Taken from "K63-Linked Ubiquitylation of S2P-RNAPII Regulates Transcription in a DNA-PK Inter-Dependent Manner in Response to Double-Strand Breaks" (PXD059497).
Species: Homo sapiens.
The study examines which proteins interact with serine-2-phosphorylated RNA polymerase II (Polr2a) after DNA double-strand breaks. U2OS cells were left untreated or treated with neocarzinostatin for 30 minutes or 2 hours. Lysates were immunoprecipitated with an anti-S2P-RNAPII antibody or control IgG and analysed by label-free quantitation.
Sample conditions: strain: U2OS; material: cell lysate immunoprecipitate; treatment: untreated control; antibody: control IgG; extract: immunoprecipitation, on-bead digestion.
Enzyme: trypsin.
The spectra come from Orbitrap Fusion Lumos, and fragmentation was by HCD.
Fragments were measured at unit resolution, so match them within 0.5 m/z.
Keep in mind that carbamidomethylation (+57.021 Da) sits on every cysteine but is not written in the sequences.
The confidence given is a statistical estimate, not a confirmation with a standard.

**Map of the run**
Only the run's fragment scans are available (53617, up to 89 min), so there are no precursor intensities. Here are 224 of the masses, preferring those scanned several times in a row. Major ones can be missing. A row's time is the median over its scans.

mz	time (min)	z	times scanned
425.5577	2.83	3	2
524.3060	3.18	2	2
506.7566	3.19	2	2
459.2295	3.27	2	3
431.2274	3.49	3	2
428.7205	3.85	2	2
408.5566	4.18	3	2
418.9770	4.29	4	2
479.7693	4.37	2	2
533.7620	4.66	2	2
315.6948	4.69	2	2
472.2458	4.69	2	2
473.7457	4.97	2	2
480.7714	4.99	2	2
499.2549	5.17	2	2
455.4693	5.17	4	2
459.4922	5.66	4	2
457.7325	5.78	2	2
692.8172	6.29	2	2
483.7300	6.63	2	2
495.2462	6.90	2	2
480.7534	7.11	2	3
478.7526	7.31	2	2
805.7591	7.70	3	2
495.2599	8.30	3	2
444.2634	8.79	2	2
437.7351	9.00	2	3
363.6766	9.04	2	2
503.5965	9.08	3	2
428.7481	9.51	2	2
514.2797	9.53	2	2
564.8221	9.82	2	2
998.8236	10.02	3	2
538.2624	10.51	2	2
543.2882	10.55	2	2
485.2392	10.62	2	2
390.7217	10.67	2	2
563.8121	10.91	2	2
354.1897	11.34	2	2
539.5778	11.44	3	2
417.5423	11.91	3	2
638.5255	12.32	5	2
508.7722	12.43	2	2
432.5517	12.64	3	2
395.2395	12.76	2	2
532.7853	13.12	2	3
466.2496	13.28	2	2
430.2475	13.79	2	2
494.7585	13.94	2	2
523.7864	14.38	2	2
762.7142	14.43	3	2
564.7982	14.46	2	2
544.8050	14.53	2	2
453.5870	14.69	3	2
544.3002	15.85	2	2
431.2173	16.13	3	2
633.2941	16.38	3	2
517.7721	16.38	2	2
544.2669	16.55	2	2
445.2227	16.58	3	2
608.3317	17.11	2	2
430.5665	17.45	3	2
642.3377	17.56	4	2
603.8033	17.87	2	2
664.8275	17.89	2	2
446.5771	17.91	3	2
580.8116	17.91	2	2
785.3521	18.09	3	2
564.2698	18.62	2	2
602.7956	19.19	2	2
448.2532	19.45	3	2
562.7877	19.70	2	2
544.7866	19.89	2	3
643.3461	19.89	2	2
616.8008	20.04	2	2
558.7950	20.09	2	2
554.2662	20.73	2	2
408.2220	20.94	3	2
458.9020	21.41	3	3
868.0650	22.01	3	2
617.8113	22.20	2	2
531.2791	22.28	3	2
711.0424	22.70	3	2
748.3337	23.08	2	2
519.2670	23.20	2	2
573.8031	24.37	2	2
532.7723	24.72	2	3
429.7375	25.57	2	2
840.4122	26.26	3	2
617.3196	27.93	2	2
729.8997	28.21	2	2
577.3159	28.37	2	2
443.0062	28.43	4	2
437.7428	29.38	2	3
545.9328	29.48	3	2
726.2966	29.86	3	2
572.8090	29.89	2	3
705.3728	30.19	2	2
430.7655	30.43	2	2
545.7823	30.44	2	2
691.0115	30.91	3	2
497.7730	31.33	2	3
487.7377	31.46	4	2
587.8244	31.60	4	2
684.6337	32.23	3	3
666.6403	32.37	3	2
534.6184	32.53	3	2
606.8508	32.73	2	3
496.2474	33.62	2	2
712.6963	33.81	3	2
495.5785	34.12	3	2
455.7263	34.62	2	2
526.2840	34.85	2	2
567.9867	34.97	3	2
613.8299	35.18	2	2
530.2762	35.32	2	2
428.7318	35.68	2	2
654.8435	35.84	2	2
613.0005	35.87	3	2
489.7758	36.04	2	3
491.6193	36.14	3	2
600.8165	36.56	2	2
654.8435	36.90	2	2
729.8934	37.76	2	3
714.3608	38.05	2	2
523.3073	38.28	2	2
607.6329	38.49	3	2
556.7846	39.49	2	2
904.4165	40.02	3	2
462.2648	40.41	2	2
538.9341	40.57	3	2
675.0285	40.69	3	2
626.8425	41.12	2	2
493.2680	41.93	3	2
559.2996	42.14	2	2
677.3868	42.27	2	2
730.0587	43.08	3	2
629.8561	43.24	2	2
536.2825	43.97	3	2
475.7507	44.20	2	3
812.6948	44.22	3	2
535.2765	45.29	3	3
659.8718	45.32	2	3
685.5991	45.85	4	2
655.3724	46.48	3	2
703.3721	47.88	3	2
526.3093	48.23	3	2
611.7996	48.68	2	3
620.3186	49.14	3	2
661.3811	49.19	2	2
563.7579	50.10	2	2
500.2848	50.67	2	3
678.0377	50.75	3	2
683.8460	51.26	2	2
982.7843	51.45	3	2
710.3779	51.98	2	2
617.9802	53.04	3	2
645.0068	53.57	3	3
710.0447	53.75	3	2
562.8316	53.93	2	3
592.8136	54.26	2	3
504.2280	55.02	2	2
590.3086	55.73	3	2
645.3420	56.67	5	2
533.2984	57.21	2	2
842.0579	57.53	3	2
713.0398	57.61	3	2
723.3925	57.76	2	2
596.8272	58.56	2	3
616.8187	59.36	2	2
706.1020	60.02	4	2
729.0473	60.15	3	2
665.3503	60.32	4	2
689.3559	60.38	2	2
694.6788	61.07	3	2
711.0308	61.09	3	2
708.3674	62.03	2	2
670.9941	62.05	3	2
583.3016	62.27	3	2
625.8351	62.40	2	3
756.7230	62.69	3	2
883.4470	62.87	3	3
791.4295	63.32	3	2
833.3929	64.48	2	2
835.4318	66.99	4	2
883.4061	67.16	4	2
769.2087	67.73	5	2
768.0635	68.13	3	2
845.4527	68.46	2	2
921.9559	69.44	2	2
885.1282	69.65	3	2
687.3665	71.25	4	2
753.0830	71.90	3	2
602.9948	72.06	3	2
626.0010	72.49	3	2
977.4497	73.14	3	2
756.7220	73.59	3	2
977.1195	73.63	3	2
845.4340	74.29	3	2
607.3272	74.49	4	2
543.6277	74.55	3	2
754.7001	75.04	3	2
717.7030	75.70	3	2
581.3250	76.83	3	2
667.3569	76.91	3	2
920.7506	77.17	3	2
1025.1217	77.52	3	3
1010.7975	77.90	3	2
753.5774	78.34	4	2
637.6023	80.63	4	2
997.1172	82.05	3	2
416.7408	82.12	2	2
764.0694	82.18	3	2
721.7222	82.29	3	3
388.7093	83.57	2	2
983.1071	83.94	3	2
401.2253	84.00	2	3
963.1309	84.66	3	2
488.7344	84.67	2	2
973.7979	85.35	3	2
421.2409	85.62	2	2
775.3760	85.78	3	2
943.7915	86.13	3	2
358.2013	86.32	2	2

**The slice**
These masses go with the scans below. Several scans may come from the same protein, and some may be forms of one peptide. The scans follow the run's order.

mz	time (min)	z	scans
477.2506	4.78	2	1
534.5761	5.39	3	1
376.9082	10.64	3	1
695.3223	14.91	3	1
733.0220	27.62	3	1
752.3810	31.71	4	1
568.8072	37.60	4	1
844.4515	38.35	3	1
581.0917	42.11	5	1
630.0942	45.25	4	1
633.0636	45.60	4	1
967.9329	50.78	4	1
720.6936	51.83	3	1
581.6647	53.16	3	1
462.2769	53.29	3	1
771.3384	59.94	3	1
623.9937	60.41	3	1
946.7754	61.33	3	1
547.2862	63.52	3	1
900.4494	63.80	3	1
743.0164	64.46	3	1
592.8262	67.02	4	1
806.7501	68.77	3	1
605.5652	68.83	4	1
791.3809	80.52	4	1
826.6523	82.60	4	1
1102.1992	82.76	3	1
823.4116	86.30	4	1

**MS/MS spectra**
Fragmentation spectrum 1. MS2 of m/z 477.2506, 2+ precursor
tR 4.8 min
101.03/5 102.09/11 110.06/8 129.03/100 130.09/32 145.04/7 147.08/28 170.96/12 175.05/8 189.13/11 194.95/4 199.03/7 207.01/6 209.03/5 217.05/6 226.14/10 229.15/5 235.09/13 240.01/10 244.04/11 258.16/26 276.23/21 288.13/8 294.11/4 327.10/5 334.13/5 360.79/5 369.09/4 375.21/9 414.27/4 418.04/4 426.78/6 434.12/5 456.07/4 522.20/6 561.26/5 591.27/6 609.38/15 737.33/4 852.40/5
Interpreted peaks: 147.08 y1 +K, 276.23 y2 +E, 375.21 y3 +V, 852.40 y8, 426.78 y8^2, 129.03 y1-18, 258.16 y2-18, 288.13 b3-18
Assignment: TGFSVSVEK, very likely, 90%; else KFSDISEK, long shot, 5%
More than one sequence is compatible with the scan.

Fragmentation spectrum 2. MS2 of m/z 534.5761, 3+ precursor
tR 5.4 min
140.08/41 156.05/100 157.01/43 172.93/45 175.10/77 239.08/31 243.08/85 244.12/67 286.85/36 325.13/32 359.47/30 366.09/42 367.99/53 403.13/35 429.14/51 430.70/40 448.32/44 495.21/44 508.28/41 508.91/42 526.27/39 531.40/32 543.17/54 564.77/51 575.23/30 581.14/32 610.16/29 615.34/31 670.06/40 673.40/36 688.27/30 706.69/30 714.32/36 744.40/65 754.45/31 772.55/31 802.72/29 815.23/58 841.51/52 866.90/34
Interpreted peaks: 156.05 y1 +H, 243.08 y2 +S, 429.14 y4 +GE, 543.17 y5 +N, 714.32 y14^2, 175.10 b2 +SS, 286.85 b6^2
Assignment: SSSPRGEASSLNGESH, near certain, 99%
From: YY1-associated factor 2 (YAF2, Q8IY57)

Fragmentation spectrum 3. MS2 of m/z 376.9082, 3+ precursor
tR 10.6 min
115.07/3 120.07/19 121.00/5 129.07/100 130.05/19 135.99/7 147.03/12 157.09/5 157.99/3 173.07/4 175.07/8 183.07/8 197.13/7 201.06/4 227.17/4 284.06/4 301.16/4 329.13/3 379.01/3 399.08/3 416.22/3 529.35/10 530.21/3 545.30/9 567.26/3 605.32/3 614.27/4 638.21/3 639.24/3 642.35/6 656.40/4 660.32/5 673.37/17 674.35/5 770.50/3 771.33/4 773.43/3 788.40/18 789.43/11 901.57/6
Interpreted peaks: 175.07 y1 +R, 416.22 y4 +GAI, 329.13 b3 +KLS, 770.50 b8, 157.09 y1-18, 529.35 y5 or b5
Assignment: KLSLSALGAIR, very likely, 90%; else VKLDGSRLIK, long shot, 5%
More than one sequence is compatible with the scan.
From: Solute carrier organic anion transporter family member 3A1 (SLCO3A1, Q9UIG8)

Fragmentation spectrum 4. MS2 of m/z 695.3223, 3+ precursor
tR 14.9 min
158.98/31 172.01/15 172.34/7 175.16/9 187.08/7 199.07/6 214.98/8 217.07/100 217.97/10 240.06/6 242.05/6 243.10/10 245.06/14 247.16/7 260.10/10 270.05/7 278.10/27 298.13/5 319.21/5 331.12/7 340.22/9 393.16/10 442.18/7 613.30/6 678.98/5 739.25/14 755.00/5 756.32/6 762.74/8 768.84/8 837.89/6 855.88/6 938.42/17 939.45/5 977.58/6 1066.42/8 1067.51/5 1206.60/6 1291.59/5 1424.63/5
Interpreted peaks: 278.10 y2 +MK, 393.16 y3 +D, 938.42 y8, 1066.42 y9 +K, 762.74 y13^2, 855.88 y15^2 +SV, 245.06 b2 +MI, 331.12 b6^2, 260.10 y2-18, 1291.59 y11-17, 217.07 a2, 158.98 y4-18^3 or y4-17^3, 939.45 y8 isotope, 1067.51 y9 isotope
Assignment: MIESVTDNQKSTEEVDMK, very likely, 90%
From: Ubiquitin carboxyl-terminal hydrolase 16 (USP16, Q9Y5T5)

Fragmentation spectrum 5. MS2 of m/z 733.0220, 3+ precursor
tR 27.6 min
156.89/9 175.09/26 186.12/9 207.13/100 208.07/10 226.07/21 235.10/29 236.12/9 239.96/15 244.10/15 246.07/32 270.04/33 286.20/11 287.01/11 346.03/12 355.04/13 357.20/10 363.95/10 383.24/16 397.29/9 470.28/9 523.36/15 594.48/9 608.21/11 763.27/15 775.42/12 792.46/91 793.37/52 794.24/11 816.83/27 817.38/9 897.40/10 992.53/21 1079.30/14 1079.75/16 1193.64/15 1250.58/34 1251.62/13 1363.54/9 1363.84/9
Interpreted peaks: 175.09 y1 +R, 523.36 y4 +GYK, 792.46 y7 +PTA, 992.53 y9 +SL, 1193.64 y11 +NS, 1250.58 y12 +G, 1363.84 y13 +L, 816.83 y16^2 +PGD, 235.10 b2 +SF, 286.20 y2-17, 775.42 y7-17, 207.13 a2, 594.48 b12-18^2 or y5, 793.37 y7 isotope, 1251.62 y12 isotope
Assignment: SFENSPGDLGNSSLPTAGYKR, near certain, 99%
From: Protein AF-10 (MLLT10, P55197)

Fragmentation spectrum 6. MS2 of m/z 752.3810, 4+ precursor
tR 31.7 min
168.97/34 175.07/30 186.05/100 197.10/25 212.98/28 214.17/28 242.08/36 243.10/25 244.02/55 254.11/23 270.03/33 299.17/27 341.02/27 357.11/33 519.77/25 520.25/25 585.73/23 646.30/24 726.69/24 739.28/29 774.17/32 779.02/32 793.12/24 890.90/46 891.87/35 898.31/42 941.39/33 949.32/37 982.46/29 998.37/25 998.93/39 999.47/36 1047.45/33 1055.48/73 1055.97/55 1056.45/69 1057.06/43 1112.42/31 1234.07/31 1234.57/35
Interpreted peaks: 175.07 y1 +R, 890.90 y15^2, 998.93 y17^2 +TD, 1055.97 y18^2 +N, 1112.42 y19^2 +I, 1234.57 y21^2 +DQ, 941.39 y24^3 +LQI, 186.05 b2 +AN, 299.17 b3 +L, 214.17 b4^2 +Q, 982.46 a9
Assignment: ANLQIDQINTDLN[Deamidated]LERSHAQKNENAR, long shot, 30%; else ANLQIDQINTDLNLERSHAQKN[Deamidated]ENAR, long shot, 30%; else ANLQIDQINTDLNLERSHAQ[Deamidated]KNENAR, long shot, 10%; else ANLQIDQINTDLNLERSHAQKNEN[Deamidated]AR, long shot, 10%; else other, long shot, 20%
These differ only in where the modification sits.
From: Myosin-9 (MYH9, P35579), if the peptide is right

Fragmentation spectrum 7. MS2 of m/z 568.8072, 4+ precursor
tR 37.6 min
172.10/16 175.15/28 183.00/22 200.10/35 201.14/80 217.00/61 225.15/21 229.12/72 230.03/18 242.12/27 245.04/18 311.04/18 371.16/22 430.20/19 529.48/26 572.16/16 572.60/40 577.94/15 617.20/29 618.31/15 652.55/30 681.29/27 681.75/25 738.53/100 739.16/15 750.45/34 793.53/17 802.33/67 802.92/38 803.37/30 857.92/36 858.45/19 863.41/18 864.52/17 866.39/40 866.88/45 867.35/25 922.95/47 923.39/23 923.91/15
Interpreted peaks: 175.15 y1 +R, 430.20 y3 +RV, 617.20 y10^2, 681.29 y11^2 +Q, 802.33 y13^2 +EL, 866.88 y14^2 +Q, 922.95 y15^2 +L, 229.12 b2 +VE, 857.92 b15^2, 793.53 y13-18^2, 201.14 a2
Assignment: VEAQLQELQVKFNEGERVR, near certain, 99%
From: Myosin-9 (MYH9, P35579)

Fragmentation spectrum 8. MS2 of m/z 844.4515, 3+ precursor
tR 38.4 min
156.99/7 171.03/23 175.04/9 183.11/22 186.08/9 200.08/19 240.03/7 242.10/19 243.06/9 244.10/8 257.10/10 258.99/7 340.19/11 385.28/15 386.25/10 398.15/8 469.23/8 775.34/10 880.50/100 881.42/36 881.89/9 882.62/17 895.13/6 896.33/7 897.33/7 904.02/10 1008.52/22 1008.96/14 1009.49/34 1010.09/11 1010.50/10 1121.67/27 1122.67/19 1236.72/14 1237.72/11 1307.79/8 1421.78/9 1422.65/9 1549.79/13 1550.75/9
Interpreted peaks: 880.50 y7, 1421.78 y12, 175.04 b2 +SS, 258.99 y2-17, 156.99 b2-18, 881.42 y7 isotope, 1422.65 y12 isotope
Assignment: SSAQHLEVTVGDLTVIITDFKEK selected as M+1, long shot, 35%; else other, likely, 65%
From: YY1-associated factor 2 (YAF2, Q8IY57), if the peptide is right

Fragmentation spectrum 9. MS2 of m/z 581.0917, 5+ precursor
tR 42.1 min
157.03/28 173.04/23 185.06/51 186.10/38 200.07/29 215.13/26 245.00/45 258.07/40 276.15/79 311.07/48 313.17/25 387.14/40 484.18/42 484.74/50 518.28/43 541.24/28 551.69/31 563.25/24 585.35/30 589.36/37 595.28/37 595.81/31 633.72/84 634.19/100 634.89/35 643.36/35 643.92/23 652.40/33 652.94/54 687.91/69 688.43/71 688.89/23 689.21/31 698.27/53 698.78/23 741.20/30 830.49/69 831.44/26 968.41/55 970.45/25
Interpreted peaks: 276.15 y2 +EK, 518.28 y4 +LE, 589.36 y5 +A, 830.49 y8 +GAL, 652.40 y13^2, 687.91 y14^2 +A, 200.07 b2 +QA, 741.20 b6, 585.35 b5 or b10^2, 831.44 y8 isotope
Assignment: QAQQERDELADEIANSSGKGALALEEK selected as M+1, very likely, 90%
From: Myosin-9 (MYH9, P35579)

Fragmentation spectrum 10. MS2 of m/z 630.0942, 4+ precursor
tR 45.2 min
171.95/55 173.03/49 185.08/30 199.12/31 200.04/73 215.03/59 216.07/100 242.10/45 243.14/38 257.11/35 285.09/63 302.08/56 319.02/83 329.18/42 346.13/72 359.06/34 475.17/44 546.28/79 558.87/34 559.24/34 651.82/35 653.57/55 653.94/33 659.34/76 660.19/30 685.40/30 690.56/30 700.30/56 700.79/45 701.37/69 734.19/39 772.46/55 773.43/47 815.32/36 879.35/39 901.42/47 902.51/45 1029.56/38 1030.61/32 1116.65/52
Interpreted peaks: 546.28 y5, 701.37 y15^2, 242.10 b2 +KI, 329.18 b3 +S, 1116.65 b11, 558.87 b11^2, 815.32 b17^2 or y17^2
Assignment: KISVTVSSSARPSGSGQEVGGQTAVK, long shot, 30%; else other, likely, 70%
From: Xin actin-binding repeat-containing protein 1 (XIRP1, Q702N8), if the peptide is right

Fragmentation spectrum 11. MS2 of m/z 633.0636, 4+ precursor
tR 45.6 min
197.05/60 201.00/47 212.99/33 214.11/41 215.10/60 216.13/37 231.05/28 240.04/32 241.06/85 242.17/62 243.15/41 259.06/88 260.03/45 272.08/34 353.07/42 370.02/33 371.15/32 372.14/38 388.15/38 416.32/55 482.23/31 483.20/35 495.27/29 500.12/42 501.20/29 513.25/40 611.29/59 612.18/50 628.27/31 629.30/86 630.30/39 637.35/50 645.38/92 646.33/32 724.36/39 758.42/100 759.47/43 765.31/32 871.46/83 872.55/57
Interpreted peaks: 416.32 y3 +RLK, 645.38 y5 +ND, 758.42 y6 +I, 611.29 b5-18, 214.11 a2, 629.30 b5 or b10^2, 765.31 b13^2 or y13^2, 871.46 b7 or y7, 646.33 y5 isotope, 759.47 y6 isotope
Assignment: QLEEELEEEQGNTELINDRLK, near certain, 99%
From: Myosin-9 (MYH9, P35579)

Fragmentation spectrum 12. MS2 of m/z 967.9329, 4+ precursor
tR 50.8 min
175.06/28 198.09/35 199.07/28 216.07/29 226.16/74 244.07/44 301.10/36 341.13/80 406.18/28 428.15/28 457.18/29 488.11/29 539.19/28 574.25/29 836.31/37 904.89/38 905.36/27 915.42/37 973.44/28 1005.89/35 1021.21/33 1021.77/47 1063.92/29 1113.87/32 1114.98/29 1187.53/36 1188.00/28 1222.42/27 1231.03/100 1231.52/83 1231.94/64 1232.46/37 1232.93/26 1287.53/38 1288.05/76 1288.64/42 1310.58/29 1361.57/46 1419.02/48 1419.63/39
Interpreted peaks: 836.31 y8, 973.44 y9 +H, 1310.58 y12 +SYS, 905.36 y16^2, 1063.92 y19^2 +DSD, 1188.00 y21^2 +FT, 1231.52 y22^2 +S, 1288.05 y23^2 +L, 1361.57 y24^2 +F, 1419.02 y25^2 +D, 175.06 b2 +SS, 244.07 b3-18, 301.10 b4-18 or y3-18, 406.18 y4 or b5, 574.25 b7-18 or b12^2, 1021.77 y27^3 or b20-18^2, 1222.42 b23^2 or y22-18^2
Assignment: SSSGSSVQSPQDFLSFTDSDLRN[Deamidated]DSYSHSQQSSATK, long shot, 30%; else SSSGSSVQSPQDFLSFTDSDLRNDSYSHSQQSSATK selected as M+1, long shot, 30%; else SSSGSSVQ[Deamidated]SPQDFLSFTDSDLRNDSYSHSQQSSATK, long shot, 20%; else other, long shot, 20%
From: Protein AF-10 (MLLT10, P55197), if the peptide is right

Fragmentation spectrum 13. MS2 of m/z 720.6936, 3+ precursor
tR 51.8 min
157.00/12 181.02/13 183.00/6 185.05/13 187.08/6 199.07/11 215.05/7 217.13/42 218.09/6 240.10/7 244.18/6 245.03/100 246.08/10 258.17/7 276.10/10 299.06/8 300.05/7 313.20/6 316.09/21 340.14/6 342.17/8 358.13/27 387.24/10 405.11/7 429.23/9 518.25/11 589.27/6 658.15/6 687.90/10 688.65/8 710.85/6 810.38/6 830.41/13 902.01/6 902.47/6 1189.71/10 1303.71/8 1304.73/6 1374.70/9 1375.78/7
Interpreted peaks: 276.10 y2 +EK, 405.11 y3 +E, 518.25 y4 +L, 589.27 y5 +A, 830.41 y8 +GAL, 1189.71 y12, 1303.71 y13 +N, 1374.70 y14 +A, 687.90 y14^2, 902.01 y18^2, 245.03 b2 +DE, 358.13 b3 +L, 215.05 b4^2 +A, 258.17 y2-18, 340.14 b3-18, 217.13 a2, 387.24 y7^2 or y3-18, 1304.73 y13 isotope, 1375.78 y14 isotope
Assignment: DELADEIANSSGKGALALEEK, near certain, 99%
From: Myosin-9 (MYH9, P35579)

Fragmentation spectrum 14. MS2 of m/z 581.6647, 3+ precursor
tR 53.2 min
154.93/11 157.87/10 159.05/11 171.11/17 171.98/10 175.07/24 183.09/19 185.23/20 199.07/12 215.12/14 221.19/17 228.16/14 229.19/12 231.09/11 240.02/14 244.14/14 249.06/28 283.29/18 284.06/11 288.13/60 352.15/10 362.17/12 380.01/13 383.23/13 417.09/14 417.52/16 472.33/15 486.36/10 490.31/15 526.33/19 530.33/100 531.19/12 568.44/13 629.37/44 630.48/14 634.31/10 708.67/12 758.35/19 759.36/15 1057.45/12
Interpreted peaks: 175.07 y1 +R, 288.13 y2 +L, 417.09 y3 +E, 530.33 y4 +L, 629.37 y5 +V, 1057.45 y10, 634.31 y12^2 +LP, 228.16 b2 +VK, 758.35 y6 or y14^2, 531.19 y4 isotope, 630.48 y5 isotope
Assignment: VKTFLPGAGNEVLELR, near certain, 99%
From: DENN domain-containing protein 2B (DENND2B, P78524)

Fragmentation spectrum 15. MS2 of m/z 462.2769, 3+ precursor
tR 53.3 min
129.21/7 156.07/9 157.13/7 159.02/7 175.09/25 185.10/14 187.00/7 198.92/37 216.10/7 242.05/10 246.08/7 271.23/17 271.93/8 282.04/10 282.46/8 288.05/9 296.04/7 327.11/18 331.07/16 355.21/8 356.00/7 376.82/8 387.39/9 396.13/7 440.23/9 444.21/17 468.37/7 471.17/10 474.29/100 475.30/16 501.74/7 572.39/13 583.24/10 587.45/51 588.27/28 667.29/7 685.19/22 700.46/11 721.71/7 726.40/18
Interpreted peaks: 175.09 y1 +R, 288.05 y2 +I, 387.39 y3 +V, 474.29 y4 +S, 587.45 y5 +I, 700.46 y6 +L, 216.10 b2 +SK, 331.07 b3 +D, 572.39 b6 +PSG, 685.19 b7 +L, 271.23 y2-17, 667.29 b7-18, 475.30 y4 isotope
Assignment: SKDPSGLLISVIR, very likely, 90%

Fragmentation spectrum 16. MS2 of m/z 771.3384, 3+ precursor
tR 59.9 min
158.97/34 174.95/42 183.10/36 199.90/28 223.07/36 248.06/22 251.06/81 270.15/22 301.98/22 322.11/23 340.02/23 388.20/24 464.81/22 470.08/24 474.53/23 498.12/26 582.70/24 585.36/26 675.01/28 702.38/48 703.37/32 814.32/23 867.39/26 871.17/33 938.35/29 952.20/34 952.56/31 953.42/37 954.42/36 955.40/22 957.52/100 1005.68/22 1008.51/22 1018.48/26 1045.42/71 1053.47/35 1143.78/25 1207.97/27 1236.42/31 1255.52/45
Interpreted peaks: 174.95 y1 +R, 702.38 y5, 952.20 y7 +SY, 1053.47 y8 +T, 814.32 y12^2, 251.06 a2, 871.17 b6 or y13^2, 158.97 immonium W
Assignment: MFYKDWWNSTSYSNYYR selected as M+1, likely, 65%; else other, long shot, 35%
From: Sterol O-acyltransferase 1 (SOAT1, P35610), if the peptide is right

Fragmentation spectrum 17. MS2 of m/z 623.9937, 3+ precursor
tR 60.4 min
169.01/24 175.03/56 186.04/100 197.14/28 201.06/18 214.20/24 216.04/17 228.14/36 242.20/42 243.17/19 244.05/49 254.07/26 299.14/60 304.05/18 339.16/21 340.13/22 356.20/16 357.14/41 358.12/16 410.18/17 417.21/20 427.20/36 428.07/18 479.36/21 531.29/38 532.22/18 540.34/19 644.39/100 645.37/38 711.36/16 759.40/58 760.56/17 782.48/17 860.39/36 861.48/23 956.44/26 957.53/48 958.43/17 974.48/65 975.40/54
Interpreted peaks: 175.03 y1 +R, 304.05 y2 +E, 417.21 y3 +L, 531.29 y4 +N, 644.39 y5 +L, 759.40 y6 +D, 860.39 y7 +T, 974.48 y8 +N, 186.04 b2 +AN, 299.14 b3 +L, 427.20 b4 +Q, 214.20 b4^2, 540.34 b5 +I, 956.44 y8-18, 169.01 b2-17, 410.18 b4-17, 532.22 y4 isotope, 645.37 y5 isotope, 760.56 y6 isotope, 861.48 y7 isotope
Assignment: ANLQIDQINTDLNLER, near certain, 99%
From: Myosin-9 (MYH9, P35579)

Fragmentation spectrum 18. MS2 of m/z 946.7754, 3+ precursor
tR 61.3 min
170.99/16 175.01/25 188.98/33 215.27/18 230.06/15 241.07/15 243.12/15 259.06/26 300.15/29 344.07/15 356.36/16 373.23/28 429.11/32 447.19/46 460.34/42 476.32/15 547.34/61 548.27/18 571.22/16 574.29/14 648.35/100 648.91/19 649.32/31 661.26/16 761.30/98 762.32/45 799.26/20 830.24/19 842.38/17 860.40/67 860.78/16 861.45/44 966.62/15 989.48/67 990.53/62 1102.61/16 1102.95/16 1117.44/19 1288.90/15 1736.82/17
Interpreted peaks: 175.01 y1 +R, 373.23 y3 +PT, 460.34 y4 +S, 547.34 y5 +S, 648.35 y6 +T, 761.30 y7 +L, 860.40 y8 +V, 989.48 y9 +E, 1102.61 y10 +L, 188.98 b2 +ST, 447.19 b4 +EE, 661.26 b6 +VD, 574.29 b10^2, 1736.82 b15, 259.06 y2-17, 842.38 y8-18, 170.99 b2-18, 300.15 b3-18, 429.11 b4-18, 548.27 y5 isotope, 762.32 y7 isotope
Assignment: STEEVDMKNINMDNDLEVLTSSPTR, near certain, 99%
From: Ubiquitin carboxyl-terminal hydrolase 16 (USP16, Q9Y5T5)

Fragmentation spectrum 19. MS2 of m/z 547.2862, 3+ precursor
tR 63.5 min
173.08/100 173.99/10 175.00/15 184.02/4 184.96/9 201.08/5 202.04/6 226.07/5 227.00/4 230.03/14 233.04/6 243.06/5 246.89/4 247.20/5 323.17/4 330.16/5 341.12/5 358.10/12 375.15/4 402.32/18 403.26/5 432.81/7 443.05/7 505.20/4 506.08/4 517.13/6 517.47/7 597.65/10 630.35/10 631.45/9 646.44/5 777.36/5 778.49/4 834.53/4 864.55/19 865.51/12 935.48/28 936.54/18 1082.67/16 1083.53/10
Interpreted peaks: 175.00 y1 +R, 402.32 y3 +KV, 517.47 y4 +D, 630.35 y5 +I, 777.36 y6 +F, 864.55 y7 +S, 935.48 y8 +A, 1082.67 y9 +F, 201.08 b2 +SL, 173.08 a2, 403.26 y3 isotope, 865.51 y7 isotope, 936.54 y8 isotope, 1083.53 y9 isotope
Assignment: SLNN[Deamidated]QFASFIDKVR, toss-up, 40%; else SLN[Deamidated]NQFASFIDKVR, toss-up, 40%; else SLNNQ[Deamidated]FASFIDKVR, long shot, 10%
These differ only in where the modification sits.
From: Keratin, type II cytoskeletal 1 (KRT1, P04264) (or a close relative), a common contaminant

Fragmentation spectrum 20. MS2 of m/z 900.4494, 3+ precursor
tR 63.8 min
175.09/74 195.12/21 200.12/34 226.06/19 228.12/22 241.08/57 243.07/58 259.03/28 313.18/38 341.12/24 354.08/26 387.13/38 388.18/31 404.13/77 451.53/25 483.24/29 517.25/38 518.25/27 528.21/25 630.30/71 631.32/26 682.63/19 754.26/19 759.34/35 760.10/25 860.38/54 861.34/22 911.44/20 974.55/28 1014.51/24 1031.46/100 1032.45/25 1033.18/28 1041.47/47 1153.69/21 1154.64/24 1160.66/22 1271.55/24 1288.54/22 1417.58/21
Interpreted peaks: 175.09 y1 +R, 404.13 y3 +ND, 517.25 y4 +I, 259.03 y4^2, 630.30 y5 +L, 759.34 y6 +E, 860.38 y7 +T, 974.55 y8 +N, 1031.46 y9 +G, 1288.54 y11 +EQ, 1417.58 y12 +E, 228.12 b2 +AR, 341.12 b3 +I, 911.44 b8, 1153.69 b10 +EL, 387.13 y3-17, 1014.51 y9-17, 1271.55 y11-17, 200.12 a2, 313.18 a3, 631.32 y5 isotope, 861.34 y7 isotope, 1032.45 y9 isotope
Assignment: ARIAQLEEELEEEQGNTELINDR, very likely, 90%
From: Myosin-9 (MYH9, P35579)

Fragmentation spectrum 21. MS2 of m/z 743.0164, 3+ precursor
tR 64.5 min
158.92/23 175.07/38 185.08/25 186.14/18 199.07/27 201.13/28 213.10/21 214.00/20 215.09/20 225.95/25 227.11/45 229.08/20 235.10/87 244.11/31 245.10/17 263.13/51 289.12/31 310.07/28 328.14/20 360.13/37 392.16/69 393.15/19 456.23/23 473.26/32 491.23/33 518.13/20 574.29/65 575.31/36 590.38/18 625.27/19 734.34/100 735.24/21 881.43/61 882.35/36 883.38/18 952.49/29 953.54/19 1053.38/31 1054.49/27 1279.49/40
Interpreted peaks: 175.07 y1 +R, 289.12 y2 +N, 360.13 y3 +A, 473.26 y4 +L, 574.29 y5 +T, 734.34 y6 +C, 881.43 y7 +F, 952.49 y8 +A, 1053.38 y9 +T, 1279.49 y11 +PE, 263.13 b2 +VY, 392.16 b3 +E, 491.23 b4 +V, 590.38 b5 +V, 456.23 y4-17, 235.10 a2, 393.15 b3 isotope, 735.24 y6 isotope, 882.35 y7 isotope, 953.54 y8 isotope
Assignment: VYEVVNEDPETAFCTLANR, near certain, 99%
From: Ubiquitin carboxyl-terminal hydrolase 16 (USP16, Q9Y5T5)

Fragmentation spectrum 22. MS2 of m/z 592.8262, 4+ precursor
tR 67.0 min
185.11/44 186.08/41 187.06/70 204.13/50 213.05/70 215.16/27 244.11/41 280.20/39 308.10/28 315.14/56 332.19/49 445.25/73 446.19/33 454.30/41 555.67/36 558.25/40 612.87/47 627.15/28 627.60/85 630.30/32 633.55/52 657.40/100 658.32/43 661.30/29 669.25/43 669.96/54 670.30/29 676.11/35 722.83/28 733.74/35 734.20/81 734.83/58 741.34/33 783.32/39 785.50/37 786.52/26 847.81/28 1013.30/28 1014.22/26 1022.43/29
Interpreted peaks: 204.13 y2 +GK, 332.19 y3 +Q, 445.25 y4 +L, 558.25 y5 +L, 657.40 y6 +V, 785.50 y7 +K, 1013.30 y18^2, 676.11 y18^3, 627.15 y17-18^3, 213.05 b2-17, 315.14 a3, 847.81 b15-18^2 or b15-17^2, 658.32 y6 isotope
Assignment: QTLENERGELANEVKVLLQGK, very likely, 90%
From: Myosin-9 (MYH9, P35579)

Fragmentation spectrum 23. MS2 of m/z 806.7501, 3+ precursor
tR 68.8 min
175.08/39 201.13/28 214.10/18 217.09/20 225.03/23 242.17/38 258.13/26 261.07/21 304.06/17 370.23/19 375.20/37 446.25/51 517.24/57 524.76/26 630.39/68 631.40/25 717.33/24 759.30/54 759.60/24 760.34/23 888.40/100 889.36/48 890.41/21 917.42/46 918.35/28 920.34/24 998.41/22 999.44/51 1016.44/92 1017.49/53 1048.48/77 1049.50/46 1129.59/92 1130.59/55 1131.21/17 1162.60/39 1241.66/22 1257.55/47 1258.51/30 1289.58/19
Interpreted peaks: 175.08 y1 +R, 304.06 y2 +E, 375.20 y3 +A, 446.25 y4 +A, 517.24 y5 +A, 630.39 y6 +L, 759.30 y7 +E, 888.40 y8 +E, 1016.44 y9 +Q, 1129.59 y10 +L, 1257.55 y11 +Q, 242.17 b2 +KL, 370.23 b3 +K, 717.33 b6 +SME, 917.42 b8 +AE, 1048.48 b9 +M, 524.76 b9^2, 1289.58 b11 +IQ, 998.41 y9-18, 999.44 y9-17, 225.03 b2-17, 214.10 a2, 631.40 y6 isotope, 889.36 y8 isotope, 918.35 b8 isotope, 1017.49 y9 isotope, 1049.50 b9 isotope, 1130.59 y10 isotope, 1258.51 y11 isotope
Assignment: KLKSMEAEMIQLQEELAAAER, near certain, 99%
From: Myosin-9 (MYH9, P35579)

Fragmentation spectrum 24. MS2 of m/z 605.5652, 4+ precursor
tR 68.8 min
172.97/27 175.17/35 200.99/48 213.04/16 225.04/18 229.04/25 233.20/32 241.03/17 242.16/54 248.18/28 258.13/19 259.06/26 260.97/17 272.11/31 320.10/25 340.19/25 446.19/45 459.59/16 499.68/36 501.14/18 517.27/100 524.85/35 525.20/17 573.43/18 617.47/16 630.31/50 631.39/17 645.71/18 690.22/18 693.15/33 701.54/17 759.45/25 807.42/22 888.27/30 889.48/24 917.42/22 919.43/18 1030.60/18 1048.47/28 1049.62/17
Interpreted peaks: 175.17 y1 +R, 446.19 y4 +AAE, 517.27 y5 +A, 259.06 y5^2, 630.31 y6 +L, 759.45 y7 +E, 888.27 y8 +E, 242.16 b2 +KL, 229.04 b4^2 +KS, 917.42 b8, 1048.47 b9 +M, 524.85 b9^2, 645.71 b11^2 +IQ, 225.04 b2-17, 631.39 y6 isotope, 1049.62 b9 isotope
Assignment: KLKSMEAEMIQLQEELAAAER selected as M+1, near certain, 99%
From: Myosin-9 (MYH9, P35579)

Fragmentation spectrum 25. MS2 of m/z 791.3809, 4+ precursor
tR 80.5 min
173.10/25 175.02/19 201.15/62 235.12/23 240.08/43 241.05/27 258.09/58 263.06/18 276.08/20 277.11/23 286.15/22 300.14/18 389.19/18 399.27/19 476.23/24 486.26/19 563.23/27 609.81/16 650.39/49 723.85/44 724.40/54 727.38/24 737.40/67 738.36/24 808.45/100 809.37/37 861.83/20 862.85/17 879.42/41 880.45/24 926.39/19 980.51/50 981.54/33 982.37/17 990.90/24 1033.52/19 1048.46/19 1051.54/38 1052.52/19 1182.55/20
Interpreted peaks: 175.02 y1 +R, 276.08 y2 +T, 389.19 y3 +L, 1182.55 y10, 737.40 b7, 861.83 b15^2, 990.90 b18^2 +GLS, 300.14 b3-18, 486.26 b5-17, 738.36 b7 isotope
Assignment: LGFGKSM[Oxidation]PTNCVWLDGLSSNVSDQYLTR selected as M+1, very likely, 85%; else other, long shot, 15%
From: Msx2-interacting protein (SPEN, Q96T58)

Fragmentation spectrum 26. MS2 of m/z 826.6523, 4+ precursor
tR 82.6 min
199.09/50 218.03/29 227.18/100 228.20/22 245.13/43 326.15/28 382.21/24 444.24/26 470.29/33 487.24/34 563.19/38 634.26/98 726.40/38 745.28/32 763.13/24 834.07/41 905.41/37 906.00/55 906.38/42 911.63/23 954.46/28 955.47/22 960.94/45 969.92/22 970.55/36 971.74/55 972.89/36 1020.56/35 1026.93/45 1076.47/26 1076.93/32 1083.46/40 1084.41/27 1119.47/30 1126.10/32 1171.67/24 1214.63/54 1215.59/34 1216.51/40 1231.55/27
Interpreted peaks: 218.03 y2 +AK, 563.19 y5 +TED, 634.26 y6 +A, 1119.47 y10, 470.29 b4, 726.40 b6 +QQ, 954.46 b8 +VE, 1083.46 b9 +E, 1214.63 b10 +M, 444.24 y4-18, 834.07 b14-18^2, 1084.41 b9 isotope, 1215.59 b10 isotope
Assignment: RALEQQVEEMKTQLEELEDELQATEDAK, very likely, 90%
From: Myosin-9 (MYH9, P35579)

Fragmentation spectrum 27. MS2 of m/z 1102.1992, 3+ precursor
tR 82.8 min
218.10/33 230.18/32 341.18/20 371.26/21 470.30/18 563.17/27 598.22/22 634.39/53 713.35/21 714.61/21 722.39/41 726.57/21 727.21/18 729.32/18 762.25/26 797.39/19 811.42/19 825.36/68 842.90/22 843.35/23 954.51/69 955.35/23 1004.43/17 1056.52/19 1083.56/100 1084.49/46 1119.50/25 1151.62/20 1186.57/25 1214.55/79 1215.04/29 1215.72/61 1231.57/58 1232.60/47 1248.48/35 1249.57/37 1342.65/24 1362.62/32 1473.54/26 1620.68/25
Interpreted peaks: 218.10 y2 +AK, 563.17 y5 +TED, 634.39 y6 +A, 762.25 y7 +Q, 1004.43 y9 +EL, 1119.50 y10 +D, 1248.48 y11 +E, 341.18 b3 +RAL, 470.30 b4 +E, 598.22 b5 +Q, 825.36 b7 +QV, 954.51 b8 +E, 1083.56 b9 +E, 1214.55 b10 +M, 1342.65 b11 +K, 722.39 b12^2 +T, 843.35 b14^2 +QL, 729.32 b18^3, 1215.04 b20^2 +DE, 713.35 b12-18^2, 797.39 a7, 1186.57 a10, 1362.62 b23-18^2 or b23-17^2, 955.35 b8 isotope, 1084.49 b9 isotope
Assignment: RALEQQVEEMKTQLEELEDELQATEDAK selected as M+1, likely, 80%; else other, long shot, 20%
From: Myosin-9 (MYH9, P35579), if the peptide is right

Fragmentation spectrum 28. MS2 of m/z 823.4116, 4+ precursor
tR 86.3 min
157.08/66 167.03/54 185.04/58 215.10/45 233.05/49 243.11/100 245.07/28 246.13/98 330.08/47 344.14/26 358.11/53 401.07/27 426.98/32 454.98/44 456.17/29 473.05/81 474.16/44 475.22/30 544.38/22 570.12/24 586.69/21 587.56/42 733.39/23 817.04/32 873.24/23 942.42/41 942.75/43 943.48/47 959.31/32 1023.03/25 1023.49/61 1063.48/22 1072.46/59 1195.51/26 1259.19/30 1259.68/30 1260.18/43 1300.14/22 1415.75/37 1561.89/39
Interpreted peaks: 246.13 y2 +VK, 942.75 y8, 586.69 y10^2 +TK, 1561.89 y13 +FKD, 1023.49 y17^2, 1072.46 y18^2 +V, 1259.19 y21^2 +EDE, 344.14 y3-17, 1063.48 y18-18^2, 243.11 b2-18, 358.11 b3-18, 473.05 b4-18, 233.05 a2
Assignment: EMDDVAIEDEVLEQLFKDTKPELEIDVK, very likely, 90%
From: Nibrin (NBN, O60934)

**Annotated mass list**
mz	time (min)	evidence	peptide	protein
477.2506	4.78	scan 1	TGFSVSVEK	-
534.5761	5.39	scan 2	SSSPRGEASSLNGESH	YAF2
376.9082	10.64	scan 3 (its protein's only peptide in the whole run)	KLSLSALGAIR	SLCO3A1 (rests on one peptide)
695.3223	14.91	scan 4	MIESVTDNQKSTEEVDMK	USP16
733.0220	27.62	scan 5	SFENSPGDLGNSSLPTAGYKR	MLLT10
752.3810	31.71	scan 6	ANLQIDQINTDLN[Deamidated]LERSHAQKNENAR (only a guess)	MYH9, if the peptide is right
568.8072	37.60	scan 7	VEAQLQELQVKFNEGERVR	MYH9
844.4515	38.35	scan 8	SSAQHLEVTVGDLTVIITDFKEK selected as M+1 (only a guess)	YAF2, if the peptide is right
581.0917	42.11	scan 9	QAQQERDELADEIANSSGKGALALEEK selected as M+1	MYH9
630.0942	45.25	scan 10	KISVTVSSSARPSGSGQEVGGQTAVK (only a guess)	XIRP1, if the peptide is right
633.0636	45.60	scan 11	QLEEELEEEQGNTELINDRLK	MYH9
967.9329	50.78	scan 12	SSSGSSVQSPQDFLSFTDSDLRN[Deamidated]DSYSHSQQSSATK (only a guess)	MLLT10, if the peptide is right
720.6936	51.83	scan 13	DELADEIANSSGKGALALEEK	MYH9
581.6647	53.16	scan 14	VKTFLPGAGNEVLELR	DENND2B
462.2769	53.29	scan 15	SKDPSGLLISVIR	-
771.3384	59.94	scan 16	MFYKDWWNSTSYSNYYR selected as M+1 (uncertain)	SOAT1, if the peptide is right
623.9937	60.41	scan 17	ANLQIDQINTDLNLER	MYH9
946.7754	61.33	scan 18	STEEVDMKNINMDNDLEVLTSSPTR	USP16
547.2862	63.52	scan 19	SLNN[Deamidated]QFASFIDKVR (site uncertain)	KRT1 (or a close relative), a contaminant
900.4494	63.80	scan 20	ARIAQLEEELEEEQGNTELINDR	MYH9
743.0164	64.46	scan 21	VYEVVNEDPETAFCTLANR	USP16
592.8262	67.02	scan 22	QTLENERGELANEVKVLLQGK	MYH9
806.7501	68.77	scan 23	KLKSMEAEMIQLQEELAAAER	MYH9
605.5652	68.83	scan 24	KLKSMEAEMIQLQEELAAAER selected as M+1	MYH9
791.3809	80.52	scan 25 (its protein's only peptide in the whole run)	LGFGKSM[Oxidation]PTNCVWLDGLSSNVSDQYLTR selected as M+1	SPEN (rests on one peptide)
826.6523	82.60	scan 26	RALEQQVEEMKTQLEELEDELQATEDAK	MYH9
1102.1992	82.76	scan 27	RALEQQVEEMKTQLEELEDELQATEDAK selected as M+1 (uncertain)	MYH9, if the peptide is right
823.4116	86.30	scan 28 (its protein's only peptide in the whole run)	EMDDVAIEDEVLEQLFKDTKPELEIDVK	NBN (rests on one peptide)

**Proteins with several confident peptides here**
- Scans 4, 18 and 21: 3 peptides of Ubiquitin carboxyl-terminal hydrolase 16 (USP16, Q9Y5T5). These scans cover residues 521-555 and 605-623 of its 823 residues.
- Scans 7, 9, 11, 13, 17, 20, 22, 23, 24 and 26: 9 peptides of Myosin-9 (MYH9, P35579). These scans cover residues 1220-1240, 1250-1268, 1528-1555, 1674-1694, 1698-1724, 1729-1753 and 1755-1770 of its 1960 residues. Scans 6 and 27 may belong here too.